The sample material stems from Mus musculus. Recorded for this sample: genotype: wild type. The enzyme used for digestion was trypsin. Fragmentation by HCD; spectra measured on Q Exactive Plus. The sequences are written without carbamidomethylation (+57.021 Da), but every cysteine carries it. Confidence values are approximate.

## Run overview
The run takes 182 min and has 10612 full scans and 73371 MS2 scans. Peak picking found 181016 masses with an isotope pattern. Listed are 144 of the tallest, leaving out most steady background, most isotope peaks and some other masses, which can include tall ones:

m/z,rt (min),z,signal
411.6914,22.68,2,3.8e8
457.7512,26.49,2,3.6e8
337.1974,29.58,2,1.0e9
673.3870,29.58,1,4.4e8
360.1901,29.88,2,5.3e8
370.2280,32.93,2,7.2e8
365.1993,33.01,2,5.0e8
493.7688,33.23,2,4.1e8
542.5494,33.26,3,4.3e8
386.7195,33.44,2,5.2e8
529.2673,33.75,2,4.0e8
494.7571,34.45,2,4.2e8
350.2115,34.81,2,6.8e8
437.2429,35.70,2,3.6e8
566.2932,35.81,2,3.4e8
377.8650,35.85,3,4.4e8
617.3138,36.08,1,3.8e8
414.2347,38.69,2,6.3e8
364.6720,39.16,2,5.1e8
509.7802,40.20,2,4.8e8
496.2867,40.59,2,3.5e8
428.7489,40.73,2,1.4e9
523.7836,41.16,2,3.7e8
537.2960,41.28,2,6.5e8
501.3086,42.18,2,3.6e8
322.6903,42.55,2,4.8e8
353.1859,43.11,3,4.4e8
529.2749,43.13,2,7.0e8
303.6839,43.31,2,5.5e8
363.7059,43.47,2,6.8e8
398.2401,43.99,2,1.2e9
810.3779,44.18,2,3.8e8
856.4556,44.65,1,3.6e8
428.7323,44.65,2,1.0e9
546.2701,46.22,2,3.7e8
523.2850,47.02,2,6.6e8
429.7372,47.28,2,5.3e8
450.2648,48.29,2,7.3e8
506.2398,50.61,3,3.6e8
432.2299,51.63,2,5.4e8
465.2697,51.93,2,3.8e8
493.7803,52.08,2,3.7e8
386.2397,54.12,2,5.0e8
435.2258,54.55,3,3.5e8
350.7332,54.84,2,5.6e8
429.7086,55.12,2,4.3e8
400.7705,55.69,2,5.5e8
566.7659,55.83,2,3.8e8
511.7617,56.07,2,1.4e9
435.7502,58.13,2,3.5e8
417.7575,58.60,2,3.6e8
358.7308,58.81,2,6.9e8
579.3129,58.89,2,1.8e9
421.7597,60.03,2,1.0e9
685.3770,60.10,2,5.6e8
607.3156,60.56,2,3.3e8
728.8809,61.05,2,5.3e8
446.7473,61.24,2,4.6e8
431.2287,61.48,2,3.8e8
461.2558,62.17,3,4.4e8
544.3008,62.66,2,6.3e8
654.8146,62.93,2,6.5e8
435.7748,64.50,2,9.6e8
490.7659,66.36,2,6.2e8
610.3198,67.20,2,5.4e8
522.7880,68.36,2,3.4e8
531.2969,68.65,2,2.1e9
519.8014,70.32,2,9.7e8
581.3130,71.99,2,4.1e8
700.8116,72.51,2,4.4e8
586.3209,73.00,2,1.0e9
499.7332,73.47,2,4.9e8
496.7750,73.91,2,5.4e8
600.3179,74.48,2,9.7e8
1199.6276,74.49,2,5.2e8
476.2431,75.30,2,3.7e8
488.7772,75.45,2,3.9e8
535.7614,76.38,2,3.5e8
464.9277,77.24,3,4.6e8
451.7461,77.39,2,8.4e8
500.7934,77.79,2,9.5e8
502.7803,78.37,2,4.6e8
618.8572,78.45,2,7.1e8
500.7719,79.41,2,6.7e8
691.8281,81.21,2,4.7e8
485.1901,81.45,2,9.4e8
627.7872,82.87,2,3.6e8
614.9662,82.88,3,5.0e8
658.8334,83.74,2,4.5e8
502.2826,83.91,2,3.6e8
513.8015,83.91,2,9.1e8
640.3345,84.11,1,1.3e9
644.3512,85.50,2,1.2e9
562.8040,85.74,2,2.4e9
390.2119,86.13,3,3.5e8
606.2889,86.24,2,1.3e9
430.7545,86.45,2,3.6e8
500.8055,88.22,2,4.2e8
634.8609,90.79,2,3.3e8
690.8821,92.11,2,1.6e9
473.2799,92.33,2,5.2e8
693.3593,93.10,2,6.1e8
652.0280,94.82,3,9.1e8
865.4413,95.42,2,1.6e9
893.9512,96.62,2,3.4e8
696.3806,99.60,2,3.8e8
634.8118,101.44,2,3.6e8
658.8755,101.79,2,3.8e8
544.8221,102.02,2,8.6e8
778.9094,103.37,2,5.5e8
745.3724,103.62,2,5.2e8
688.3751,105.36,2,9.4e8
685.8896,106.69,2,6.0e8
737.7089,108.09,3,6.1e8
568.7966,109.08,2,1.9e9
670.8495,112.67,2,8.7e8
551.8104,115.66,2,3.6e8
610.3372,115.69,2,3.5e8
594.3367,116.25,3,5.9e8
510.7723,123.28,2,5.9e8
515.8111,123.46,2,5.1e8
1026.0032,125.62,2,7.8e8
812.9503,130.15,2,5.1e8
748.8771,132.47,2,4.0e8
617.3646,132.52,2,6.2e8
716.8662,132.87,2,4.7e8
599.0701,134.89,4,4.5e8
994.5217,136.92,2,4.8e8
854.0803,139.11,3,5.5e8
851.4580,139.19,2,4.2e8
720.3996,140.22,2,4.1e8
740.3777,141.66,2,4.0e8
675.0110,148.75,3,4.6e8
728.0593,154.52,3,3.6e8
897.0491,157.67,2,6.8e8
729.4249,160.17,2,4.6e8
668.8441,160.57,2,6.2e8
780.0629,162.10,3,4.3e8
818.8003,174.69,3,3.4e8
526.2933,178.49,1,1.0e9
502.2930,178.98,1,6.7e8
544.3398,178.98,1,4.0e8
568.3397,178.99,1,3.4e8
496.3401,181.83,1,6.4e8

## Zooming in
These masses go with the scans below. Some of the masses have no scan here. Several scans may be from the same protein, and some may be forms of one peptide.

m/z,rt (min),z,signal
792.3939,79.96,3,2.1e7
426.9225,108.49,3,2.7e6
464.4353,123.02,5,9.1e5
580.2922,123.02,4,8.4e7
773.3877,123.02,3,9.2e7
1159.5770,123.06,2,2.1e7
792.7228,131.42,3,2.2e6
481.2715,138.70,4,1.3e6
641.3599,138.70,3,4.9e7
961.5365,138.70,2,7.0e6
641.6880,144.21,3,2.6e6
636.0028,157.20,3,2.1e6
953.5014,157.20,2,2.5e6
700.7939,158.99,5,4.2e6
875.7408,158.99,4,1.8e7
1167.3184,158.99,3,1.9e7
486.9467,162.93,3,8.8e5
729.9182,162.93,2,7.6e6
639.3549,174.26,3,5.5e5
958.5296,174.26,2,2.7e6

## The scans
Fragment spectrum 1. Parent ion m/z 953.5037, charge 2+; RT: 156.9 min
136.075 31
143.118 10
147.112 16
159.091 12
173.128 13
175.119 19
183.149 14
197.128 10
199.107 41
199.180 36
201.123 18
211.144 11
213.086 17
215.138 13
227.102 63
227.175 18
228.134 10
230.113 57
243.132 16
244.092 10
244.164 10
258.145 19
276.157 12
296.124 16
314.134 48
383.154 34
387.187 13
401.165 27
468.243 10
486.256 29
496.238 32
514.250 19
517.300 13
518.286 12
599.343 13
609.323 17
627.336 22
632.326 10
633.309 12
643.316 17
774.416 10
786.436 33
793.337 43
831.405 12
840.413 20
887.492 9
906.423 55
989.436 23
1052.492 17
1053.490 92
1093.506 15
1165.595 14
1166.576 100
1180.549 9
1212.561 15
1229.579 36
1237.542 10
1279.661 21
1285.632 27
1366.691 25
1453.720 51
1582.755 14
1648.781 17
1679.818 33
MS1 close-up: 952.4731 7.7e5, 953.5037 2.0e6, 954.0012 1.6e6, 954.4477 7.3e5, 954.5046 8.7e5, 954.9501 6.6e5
Peptide call: ILPESSILFLCDLQ(deam)EK 0.90
Protein: Isochorismatase domain-containing protein 2A (Isoc2a, P85094)
What each peak is: 147.112 is y1, 173.128 is internal-SI-CO, 183.149 is internal-LP-CO, 199.107 is internal-PE-CO, 199.180 is a2, 201.123 is internal-SI, 211.144 is internal-LP, 215.138 is internal-LQ(deam)-CO, 227.102 is internal-PE, 227.175 is b2, 243.132 is internal-LQ(deam), 258.145 is y2-H2O, 276.157 is y2, 296.124 is internal-PES-H2O, 314.134 is internal-PES, 387.187 is y3-H2O, 401.165 is internal-PESS, 514.250 is internal-PESSI, 518.286 is y4, 599.343 is a6, 609.323 is b6-H2O, 627.336 is b6, 633.309 is y5, 793.337 is y6, 831.405 is y14-H2O^2, 840.413 is y14^2, 906.423 is y7, 1053.490 is y8, 1166.576 is y9, 1279.661 is y10, 1366.691 is y11, 1453.720 is y12, 1582.755 is y13, 1679.818 is y14

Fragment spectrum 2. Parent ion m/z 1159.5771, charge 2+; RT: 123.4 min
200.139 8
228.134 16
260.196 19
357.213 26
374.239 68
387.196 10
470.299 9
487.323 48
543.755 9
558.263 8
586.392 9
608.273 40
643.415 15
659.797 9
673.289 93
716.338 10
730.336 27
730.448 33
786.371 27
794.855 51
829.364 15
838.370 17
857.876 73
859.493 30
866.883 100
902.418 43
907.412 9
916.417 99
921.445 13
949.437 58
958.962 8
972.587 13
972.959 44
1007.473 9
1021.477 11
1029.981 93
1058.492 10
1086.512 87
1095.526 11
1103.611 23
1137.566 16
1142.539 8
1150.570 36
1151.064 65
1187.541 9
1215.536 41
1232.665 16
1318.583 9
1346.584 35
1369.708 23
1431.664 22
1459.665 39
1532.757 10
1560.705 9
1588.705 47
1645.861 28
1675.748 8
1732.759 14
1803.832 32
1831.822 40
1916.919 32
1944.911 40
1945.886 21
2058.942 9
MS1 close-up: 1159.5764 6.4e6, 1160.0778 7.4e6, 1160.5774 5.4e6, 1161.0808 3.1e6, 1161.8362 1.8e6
Peptide call: TREGNDLYHEMIESGVINLK 0.99
Protein: ATP synthase F(1) complex catalytic subunit beta, mitochondrial (Atp5f1b, P56480)
What each peak is: 200.139 is internal-IN-CO, 228.134 is internal-IN, 260.196 is y2, 357.213 is y3-NH3, 374.239 is y3, 387.196 is b3, 470.299 is y4-NH3, 487.323 is y4, 558.263 is b5, 586.392 is y5, 608.273 is b10^2, 643.415 is y6, 673.289 is b6, 730.336 is b12^2, 730.448 is y7, 786.371 is b7, 794.855 is b13^2, 829.364 is b14-H2O^2, 838.370 is b14^2, 857.876 is b15-H2O^2, 859.493 is y8, 866.883 is b15^2, 907.412 is b16-H2O^2, 916.417 is b16^2, 921.445 is a8, 949.437 is b8, 972.959 is b17^2, 1029.981 is b18^2, 1103.611 is y10, 1150.570 is parent-H2O^2, 1151.064 is parent-NH3^2, 1187.541 is a10, 1215.536 is b10, 1232.665 is y11, 1318.583 is a11, 1346.584 is b11, 1369.708 is y12, 1431.664 is a12, 1459.665 is b12, 1560.705 is a13, 1588.705 is b13, 1645.861 is y14, 1675.748 is b14, 1732.759 is b15, 1803.832 is a16, 1831.822 is b16, 1916.919 is a17, 1944.911 is b17, 2058.942 is b18

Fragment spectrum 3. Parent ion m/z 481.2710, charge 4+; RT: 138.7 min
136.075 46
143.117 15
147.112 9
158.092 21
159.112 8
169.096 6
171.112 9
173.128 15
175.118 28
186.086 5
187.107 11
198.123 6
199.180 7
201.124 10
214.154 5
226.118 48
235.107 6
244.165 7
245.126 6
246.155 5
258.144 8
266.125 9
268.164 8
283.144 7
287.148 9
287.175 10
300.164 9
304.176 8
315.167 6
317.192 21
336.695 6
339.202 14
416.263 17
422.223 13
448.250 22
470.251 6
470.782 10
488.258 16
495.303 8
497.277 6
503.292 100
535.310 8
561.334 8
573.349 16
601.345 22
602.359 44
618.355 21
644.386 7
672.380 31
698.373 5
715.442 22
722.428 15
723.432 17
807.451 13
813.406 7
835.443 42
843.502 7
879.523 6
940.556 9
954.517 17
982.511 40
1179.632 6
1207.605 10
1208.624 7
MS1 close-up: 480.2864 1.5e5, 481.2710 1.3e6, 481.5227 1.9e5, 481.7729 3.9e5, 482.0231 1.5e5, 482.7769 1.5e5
Peptide call: FRPSIAYFPQIVSVAAR 0.99
Protein: Isochorismatase domain-containing protein 2A (Isoc2a, P85094)
What each peak is: 136.075 is imm Y, 143.117 is internal-VA-CO, 158.092 is y1-NH3, 159.112 is internal-VS-CO, 169.096 is internal-VS-H2O, 171.112 is internal-VA, 173.128 is internal-SI-CO, 175.118 is y1, 187.107 is internal-VS, 198.123 is internal-PQ-CO, 201.124 is internal-SI, 226.118 is internal-PQ, 235.107 is internal-AY, 245.126 is internal-FP, 246.155 is y2, 258.144 is internal-SVA, 287.148 is b2-NH3, 300.164 is y3-NH3, 304.176 is b2, 317.192 is y3, 336.695 is b6^2, 339.202 is internal-PQI, 416.263 is y4, 470.251 is b4-H2O, 470.782 is y9^2, 488.258 is b4, 503.292 is y5, 535.310 is y10-H2O^2, 573.349 is a5, 601.345 is b5, 602.359 is y6, 644.386 is a6, 672.380 is b6, 715.442 is y7, 807.451 is a7, 835.443 is b7, 843.502 is y8, 940.556 is y9, 954.517 is a8, 982.511 is b8

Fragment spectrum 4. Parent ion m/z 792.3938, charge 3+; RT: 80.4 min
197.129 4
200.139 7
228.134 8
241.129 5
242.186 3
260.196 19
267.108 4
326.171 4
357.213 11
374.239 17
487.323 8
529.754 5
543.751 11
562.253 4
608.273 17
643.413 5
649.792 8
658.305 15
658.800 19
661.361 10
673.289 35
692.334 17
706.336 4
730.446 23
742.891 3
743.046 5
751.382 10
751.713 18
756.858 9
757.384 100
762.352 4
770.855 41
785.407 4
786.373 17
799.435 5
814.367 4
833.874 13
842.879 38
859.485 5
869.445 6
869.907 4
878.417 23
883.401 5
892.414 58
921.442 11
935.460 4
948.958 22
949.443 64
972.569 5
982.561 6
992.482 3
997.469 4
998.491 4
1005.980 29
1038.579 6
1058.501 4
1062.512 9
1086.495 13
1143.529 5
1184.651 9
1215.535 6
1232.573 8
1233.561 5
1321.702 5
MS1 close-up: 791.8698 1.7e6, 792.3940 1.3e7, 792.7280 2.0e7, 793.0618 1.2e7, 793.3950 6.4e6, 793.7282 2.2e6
Peptide call: no confident match

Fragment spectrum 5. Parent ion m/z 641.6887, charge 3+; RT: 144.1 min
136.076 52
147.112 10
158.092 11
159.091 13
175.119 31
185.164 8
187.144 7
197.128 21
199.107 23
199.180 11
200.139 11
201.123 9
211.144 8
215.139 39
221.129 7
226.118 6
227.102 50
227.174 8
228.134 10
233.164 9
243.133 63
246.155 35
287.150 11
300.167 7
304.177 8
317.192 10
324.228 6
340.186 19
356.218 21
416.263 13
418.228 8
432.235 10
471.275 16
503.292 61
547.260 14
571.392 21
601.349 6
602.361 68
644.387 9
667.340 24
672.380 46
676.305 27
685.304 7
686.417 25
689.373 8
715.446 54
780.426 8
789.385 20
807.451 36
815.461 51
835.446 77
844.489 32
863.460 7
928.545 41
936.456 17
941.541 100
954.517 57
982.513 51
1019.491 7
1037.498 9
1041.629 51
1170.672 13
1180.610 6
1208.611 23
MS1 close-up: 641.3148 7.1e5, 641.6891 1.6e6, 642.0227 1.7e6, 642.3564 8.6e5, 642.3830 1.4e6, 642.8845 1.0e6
Compared with scan 3, this peptide measures about 0.99 Da heavier. Shared peaks include scan 3's b8, y1, y2, y3, y4, y5, y6 and y7. Moved by the same mass, divided by the ion's charge: that scan's y8 to 844.489, y9 to 941.541, y9^2 to 471.275.
Peptide call: FRPSIAYFPQ(deam)IVSVAAR 0.99
Protein: Isochorismatase domain-containing protein 2A (Isoc2a, P85094)
What each peak is: 136.076 is imm Y, 158.092 is y1-NH3, 175.119 is y1, 199.107 is internal-PQ(deam)-CO, 201.123 is internal-SI, 215.139 is internal-Q(deam)I-CO, 227.102 is internal-PQ(deam), 243.133 is internal-Q(deam)I, 246.155 is y2, 287.150 is b2-NH3, 300.167 is y3-NH3, 304.177 is b2, 317.192 is y3, 340.186 is internal-PQ(deam)I, 416.263 is y4, 418.228 is b7^2, 471.275 is y9^2, 503.292 is y5, 601.349 is b5, 602.361 is y6, 644.387 is a6, 672.380 is b6, 715.446 is y7, 807.451 is a7, 835.446 is b7, 844.489 is y8, 941.541 is y9, 954.517 is a8, 982.513 is b8, 1180.610 is a10, 1208.611 is b10

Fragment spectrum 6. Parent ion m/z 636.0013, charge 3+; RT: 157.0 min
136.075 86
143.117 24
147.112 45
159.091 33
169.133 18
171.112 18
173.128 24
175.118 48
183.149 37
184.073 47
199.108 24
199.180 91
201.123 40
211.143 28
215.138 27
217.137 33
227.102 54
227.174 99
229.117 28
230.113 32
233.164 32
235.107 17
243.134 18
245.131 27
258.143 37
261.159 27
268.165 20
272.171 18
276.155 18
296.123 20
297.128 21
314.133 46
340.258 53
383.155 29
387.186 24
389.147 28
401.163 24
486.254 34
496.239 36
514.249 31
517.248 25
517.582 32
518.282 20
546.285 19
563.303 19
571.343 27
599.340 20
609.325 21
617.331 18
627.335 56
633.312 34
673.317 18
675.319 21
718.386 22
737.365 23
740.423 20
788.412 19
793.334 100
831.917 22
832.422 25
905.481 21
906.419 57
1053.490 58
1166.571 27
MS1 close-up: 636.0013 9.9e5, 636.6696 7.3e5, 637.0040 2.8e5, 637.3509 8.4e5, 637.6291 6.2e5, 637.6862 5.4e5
Same neutral mass as scan 1, in a different charge state and at about the same time. Shared peaks include scan 1's y1, y2, y4, y5, y6, y7, y8 and y9.
Peptide call: ILPESSILFLCDLQ(deam)EK 0.98
Protein: Isochorismatase domain-containing protein 2A (Isoc2a, P85094)
What each peak is: 147.112 is y1, 199.180 is a2, 227.174 is b2, 258.143 is y2-H2O, 276.155 is y2, 296.123 is internal-PES-H2O, 314.133 is internal-PES, 387.186 is y3-H2O, 389.147 is internal-LCD, 401.163 is internal-PESS, 514.249 is internal-PESSI, 518.282 is y4, 599.340 is a6, 609.325 is b6-H2O, 627.335 is b6, 633.312 is y5, 740.423 is b7, 793.334 is y6, 906.419 is y7, 1053.490 is y8, 1166.571 is y9

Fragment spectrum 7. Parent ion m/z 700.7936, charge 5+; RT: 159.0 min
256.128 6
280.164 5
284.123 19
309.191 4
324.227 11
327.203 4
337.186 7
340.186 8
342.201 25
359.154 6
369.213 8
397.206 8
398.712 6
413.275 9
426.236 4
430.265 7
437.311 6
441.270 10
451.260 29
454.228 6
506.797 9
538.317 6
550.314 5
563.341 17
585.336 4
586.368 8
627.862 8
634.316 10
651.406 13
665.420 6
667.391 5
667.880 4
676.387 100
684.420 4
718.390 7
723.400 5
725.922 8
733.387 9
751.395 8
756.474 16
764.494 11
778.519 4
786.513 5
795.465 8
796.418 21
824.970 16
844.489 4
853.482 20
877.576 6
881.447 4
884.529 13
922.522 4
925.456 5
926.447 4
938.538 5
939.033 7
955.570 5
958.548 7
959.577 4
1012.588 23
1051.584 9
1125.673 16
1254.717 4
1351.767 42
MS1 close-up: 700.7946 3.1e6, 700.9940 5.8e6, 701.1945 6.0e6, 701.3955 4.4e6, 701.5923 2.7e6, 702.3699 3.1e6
Peptide call: LLDVPILLTEQYPEGLGPTVPELGAQGIRPVSK 0.99
Protein: Isochorismatase domain-containing protein 2A (Isoc2a, P85094)
What each peak is: 256.128 is internal-GPT, 284.123 is internal-PEG, 324.227 is internal-PIL, 340.186 is internal-PEL, 342.201 is b3, 359.154 is internal-TEQ, 369.213 is internal-LGPT, 397.206 is internal-PEGL, 413.275 is a4, 430.265 is y4, 437.311 is internal-PILL, 441.270 is b4, 451.260 is y13^3, 454.228 is internal-PEGLG, 506.797 is y10^2, 538.317 is b5, 550.314 is y16^3, 563.341 is y11^2, 586.368 is y5, 627.862 is y12^2, 651.406 is b6, 667.880 is y13-NH3^2, 676.387 is y13^2, 725.922 is y14^2, 756.474 is y7, 764.494 is b7, 824.970 is y16^2, 853.482 is y17^2, 877.576 is b8, 884.529 is y8, 938.538 is y19^2, 939.033 is y19^2 M+1, 955.570 is y9, 1012.588 is y10, 1051.584 is y21^2, 1125.673 is y11, 1254.717 is y12, 1351.767 is y13

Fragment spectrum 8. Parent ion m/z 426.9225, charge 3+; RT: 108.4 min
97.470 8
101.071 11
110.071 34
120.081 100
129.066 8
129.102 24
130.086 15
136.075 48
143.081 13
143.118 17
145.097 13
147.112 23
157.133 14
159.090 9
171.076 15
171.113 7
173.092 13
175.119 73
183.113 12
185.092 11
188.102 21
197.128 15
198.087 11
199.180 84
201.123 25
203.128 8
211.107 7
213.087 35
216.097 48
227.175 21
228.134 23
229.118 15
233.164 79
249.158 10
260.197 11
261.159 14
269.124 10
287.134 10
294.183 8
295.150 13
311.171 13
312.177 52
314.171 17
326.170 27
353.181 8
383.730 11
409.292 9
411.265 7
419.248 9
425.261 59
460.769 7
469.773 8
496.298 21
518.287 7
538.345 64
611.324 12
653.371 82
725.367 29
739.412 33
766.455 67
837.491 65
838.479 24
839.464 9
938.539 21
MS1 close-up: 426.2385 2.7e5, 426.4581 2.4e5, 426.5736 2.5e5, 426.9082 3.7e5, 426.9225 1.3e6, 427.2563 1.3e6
Peptide call: ILNTALDLLHR 0.99
Protein: Isochorismatase domain-containing protein 2A (Isoc2a, P85094)
What each peak is: 110.071 is imm H, 145.097 is internal-TA-CO, 173.092 is internal-TA, 175.119 is y1, 188.102 is internal-NT-CO, 198.087 is internal-NT-H2O, 199.180 is a2, 201.123 is internal-LD-CO, 216.097 is internal-NT, 227.175 is b2, 228.134 is internal-LN, 229.118 is internal-LD, 269.124 is internal-NTA-H2O, 287.134 is internal-NTA, 295.150 is y2-NH3, 312.177 is y2, 383.730 is y6^2, 419.248 is y7^2, 425.261 is y3, 460.769 is y8-H2O^2, 469.773 is y8^2, 538.345 is y4, 653.371 is y5, 766.455 is y6, 837.491 is y7, 938.539 is y8

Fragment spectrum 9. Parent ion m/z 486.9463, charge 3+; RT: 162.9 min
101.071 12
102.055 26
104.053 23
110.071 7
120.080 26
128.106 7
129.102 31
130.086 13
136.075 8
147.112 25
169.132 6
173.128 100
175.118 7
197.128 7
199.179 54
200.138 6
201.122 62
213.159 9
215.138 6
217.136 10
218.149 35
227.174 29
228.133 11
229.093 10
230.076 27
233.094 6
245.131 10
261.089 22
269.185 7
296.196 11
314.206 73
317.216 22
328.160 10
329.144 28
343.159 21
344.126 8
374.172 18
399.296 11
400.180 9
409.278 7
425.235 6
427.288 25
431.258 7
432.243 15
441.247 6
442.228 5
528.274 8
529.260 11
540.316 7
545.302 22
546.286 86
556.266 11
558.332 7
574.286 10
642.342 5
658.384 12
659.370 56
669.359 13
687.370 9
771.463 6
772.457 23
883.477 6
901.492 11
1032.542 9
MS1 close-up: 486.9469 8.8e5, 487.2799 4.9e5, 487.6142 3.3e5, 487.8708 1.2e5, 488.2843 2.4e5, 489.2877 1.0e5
Peptide call: TVLIMELINN(deam)VAK 0.85; else TVLIMELIN(deam)NVAK 0.10
Protein: ATP synthase F(1) complex catalytic subunit beta, mitochondrial (Atp5f1b, P56480)
What each peak is under the best match: 102.055 is imm E, 104.053 is imm M, 129.102 is y1-H2O, 130.086 is y1-NH3, 147.112 is y1, 173.128 is a2, 199.179 is internal-LI-CO, 200.138 is y2-H2O, 201.122 is b2, 213.159 is internal-VL, 217.136 is internal-IM-CO, 218.149 is y2, 227.174 is internal-LI, 228.133 is internal-IN, 230.076 is internal-NN(deam), 233.094 is internal-ME-CO, 245.131 is internal-IM, 261.089 is internal-ME, 296.196 is b3-H2O, 314.206 is b3, 317.216 is y3, 329.144 is internal-NN(deam)V, 343.159 is internal-INN(deam), 374.172 is internal-IME, 399.296 is a4, 400.180 is internal-NN(deam)VA, 409.278 is b4-H2O, 427.288 is b4, 432.243 is y4, 442.228 is internal-INN(deam)V, 529.260 is y5-NH3, 540.316 is b5-H2O, 546.286 is y5, 558.332 is b5, 642.342 is y6-NH3, 659.370 is y6, 669.359 is b6-H2O, 687.370 is b6, 772.457 is y7, 883.477 is y8-H2O, 901.492 is y8, 1032.542 is y9

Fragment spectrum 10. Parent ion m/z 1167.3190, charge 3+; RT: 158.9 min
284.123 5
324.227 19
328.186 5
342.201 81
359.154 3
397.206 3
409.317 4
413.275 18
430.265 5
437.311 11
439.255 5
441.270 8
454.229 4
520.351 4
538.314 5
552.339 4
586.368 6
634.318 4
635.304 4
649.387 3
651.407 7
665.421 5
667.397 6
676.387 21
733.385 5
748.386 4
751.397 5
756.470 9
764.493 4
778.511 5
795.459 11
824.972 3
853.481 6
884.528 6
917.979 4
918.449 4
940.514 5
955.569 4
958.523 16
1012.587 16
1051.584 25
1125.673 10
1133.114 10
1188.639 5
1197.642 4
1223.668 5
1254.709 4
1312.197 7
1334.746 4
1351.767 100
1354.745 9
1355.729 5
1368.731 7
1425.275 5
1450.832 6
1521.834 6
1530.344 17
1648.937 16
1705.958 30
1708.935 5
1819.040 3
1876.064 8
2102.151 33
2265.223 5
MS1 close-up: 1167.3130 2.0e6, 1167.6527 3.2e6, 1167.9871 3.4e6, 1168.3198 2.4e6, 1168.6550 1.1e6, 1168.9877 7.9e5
Same neutral mass as scan 7, in a different charge state and at about the same time. Shared peaks include scan 7's y10, y11, y12, y13, y13^2, y16^2, y17^2 and y21^2.
Peptide call: LLDVPILLTEQYPEGLGPTVPELGAQGIRPVSK 0.99
Protein: Isochorismatase domain-containing protein 2A (Isoc2a, P85094)
What each peak is: 284.123 is internal-PEG, 324.227 is internal-PIL, 328.186 is internal-LDV, 342.201 is b3, 359.154 is internal-TEQ, 397.206 is internal-PEGL, 413.275 is a4, 430.265 is y4, 437.311 is internal-PILL, 439.255 is internal-VPEL, 441.270 is b4, 454.229 is internal-PEGLG, 586.368 is y5, 651.407 is b6, 667.397 is internal-PILLTE, 676.387 is y13^2, 756.470 is y7, 764.493 is b7, 824.972 is y16^2, 853.481 is y17^2, 884.528 is y8, 955.569 is y9, 1012.587 is y10, 1051.584 is y21^2, 1125.673 is y11, 1133.114 is y22^2, 1188.639 is y23-NH3^2, 1254.709 is y12, 1312.197 is y25^2, 1334.746 is y13-NH3, 1351.767 is y13, 1368.731 is y26^2, 1425.275 is y27^2, 1450.832 is y14, 1521.834 is y29-NH3^2, 1530.344 is y29^2, 1648.937 is y16, 1705.958 is y17, 1819.040 is y18, 1876.064 is y19, 2102.151 is y21, 2265.223 is y22

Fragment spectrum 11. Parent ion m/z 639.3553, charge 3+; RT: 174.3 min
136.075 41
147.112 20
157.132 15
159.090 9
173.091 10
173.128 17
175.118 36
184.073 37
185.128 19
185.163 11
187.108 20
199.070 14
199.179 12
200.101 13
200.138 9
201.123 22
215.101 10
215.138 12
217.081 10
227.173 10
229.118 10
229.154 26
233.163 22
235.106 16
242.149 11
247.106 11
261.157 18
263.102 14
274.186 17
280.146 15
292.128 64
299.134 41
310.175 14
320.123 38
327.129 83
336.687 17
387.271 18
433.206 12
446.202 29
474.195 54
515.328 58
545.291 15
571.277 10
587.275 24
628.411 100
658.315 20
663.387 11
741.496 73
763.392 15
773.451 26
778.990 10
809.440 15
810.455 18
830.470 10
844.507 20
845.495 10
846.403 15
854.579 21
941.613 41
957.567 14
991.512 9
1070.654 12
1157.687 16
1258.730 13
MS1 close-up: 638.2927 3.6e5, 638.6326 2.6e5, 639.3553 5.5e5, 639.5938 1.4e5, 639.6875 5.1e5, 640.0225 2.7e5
Peptide call: (pyro)-QSGAFLATSESLILQLVR 0.99
Protein: Isochorismatase domain-containing protein 2A (Isoc2a, P85094)
What each peak is: 157.132 is internal-LA-CO, 173.091 is internal-AT, 173.128 is internal-SL-CO, 175.118 is y1, 185.128 is internal-LA, 199.070 is b2, 199.179 is internal-LI-CO, 201.123 is internal-SL, 217.081 is internal-SE, 227.173 is internal-LI, 233.163 is internal-FL-CO, 242.149 is internal-LQ, 261.157 is internal-FL, 274.186 is y2, 299.134 is a4, 327.129 is b4, 387.271 is y3, 446.202 is a5, 474.195 is b5, 515.328 is y4, 587.275 is b6, 628.411 is y5, 658.315 is b7, 741.496 is y6, 846.403 is b9, 854.579 is y7, 941.613 is y8, 1070.654 is y9, 1157.687 is y10, 1258.730 is y11

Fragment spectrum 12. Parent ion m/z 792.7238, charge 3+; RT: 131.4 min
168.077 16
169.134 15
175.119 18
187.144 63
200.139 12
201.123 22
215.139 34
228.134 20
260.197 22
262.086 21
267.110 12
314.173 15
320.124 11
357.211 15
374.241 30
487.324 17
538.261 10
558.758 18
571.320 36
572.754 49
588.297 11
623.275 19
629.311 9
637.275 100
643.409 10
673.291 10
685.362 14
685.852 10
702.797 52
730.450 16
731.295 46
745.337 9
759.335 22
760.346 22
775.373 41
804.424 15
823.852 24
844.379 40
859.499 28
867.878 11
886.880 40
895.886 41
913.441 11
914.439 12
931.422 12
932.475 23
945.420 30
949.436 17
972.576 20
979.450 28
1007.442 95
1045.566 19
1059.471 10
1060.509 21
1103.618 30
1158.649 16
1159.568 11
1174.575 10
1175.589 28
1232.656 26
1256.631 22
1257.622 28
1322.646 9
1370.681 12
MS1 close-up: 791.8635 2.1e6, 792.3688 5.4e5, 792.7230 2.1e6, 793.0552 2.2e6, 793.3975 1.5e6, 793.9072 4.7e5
Peptide call: unassigned

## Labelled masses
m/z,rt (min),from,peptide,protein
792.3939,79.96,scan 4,unlabelled,-
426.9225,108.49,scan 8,ILNTALDLLHR,Isoc2a
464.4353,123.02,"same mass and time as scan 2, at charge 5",TREGNDLYHEMIESGVINLK,Atp5f1b
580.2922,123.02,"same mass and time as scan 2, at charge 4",TREGNDLYHEMIESGVINLK,Atp5f1b
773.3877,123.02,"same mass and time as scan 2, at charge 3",TREGNDLYHEMIESGVINLK,Atp5f1b
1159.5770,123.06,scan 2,TREGNDLYHEMIESGVINLK,Atp5f1b
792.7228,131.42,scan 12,unlabelled,-
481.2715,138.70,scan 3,FRPSIAYFPQIVSVAAR,Isoc2a
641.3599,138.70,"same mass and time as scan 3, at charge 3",FRPSIAYFPQIVSVAAR,Isoc2a
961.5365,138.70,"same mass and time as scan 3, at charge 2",FRPSIAYFPQIVSVAAR,Isoc2a
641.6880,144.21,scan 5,FRPSIAYFPQ(deam)IVSVAAR,Isoc2a
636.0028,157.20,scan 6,ILPESSILFLCDLQ(deam)EK,Isoc2a
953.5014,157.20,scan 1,ILPESSILFLCDLQ(deam)EK,Isoc2a
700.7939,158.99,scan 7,LLDVPILLTEQYPEGLGPTVPELGAQGIRPVSK,Isoc2a
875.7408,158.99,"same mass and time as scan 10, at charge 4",LLDVPILLTEQYPEGLGPTVPELGAQGIRPVSK,Isoc2a
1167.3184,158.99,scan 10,LLDVPILLTEQYPEGLGPTVPELGAQGIRPVSK,Isoc2a
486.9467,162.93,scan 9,TVLIMELINN(deam)VAK (site uncertain),Atp5f1b
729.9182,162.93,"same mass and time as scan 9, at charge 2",TVLIMELINN(deam)VAK (site uncertain),Atp5f1b
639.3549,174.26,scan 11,(pyro)-QSGAFLATSESLILQLVR,Isoc2a
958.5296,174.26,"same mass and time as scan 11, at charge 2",(pyro)-QSGAFLATSESLILQLVR,Isoc2a

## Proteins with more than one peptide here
- Scans 1, 3, 5, 6, 7, 8, 10 and 11: 5 peptides of Isochorismatase domain-containing protein 2A (Isoc2a, P85094). These scans cover residues 11-43, 50-82, 115-125 and 153-170 of its 206 residues.
- Scans 2 and 9: 2 peptides of ATP synthase F(1) complex catalytic subunit beta, mitochondrial (Atp5f1b, P56480). These scans cover residues 213-225 and 240-259 of its 529 residues.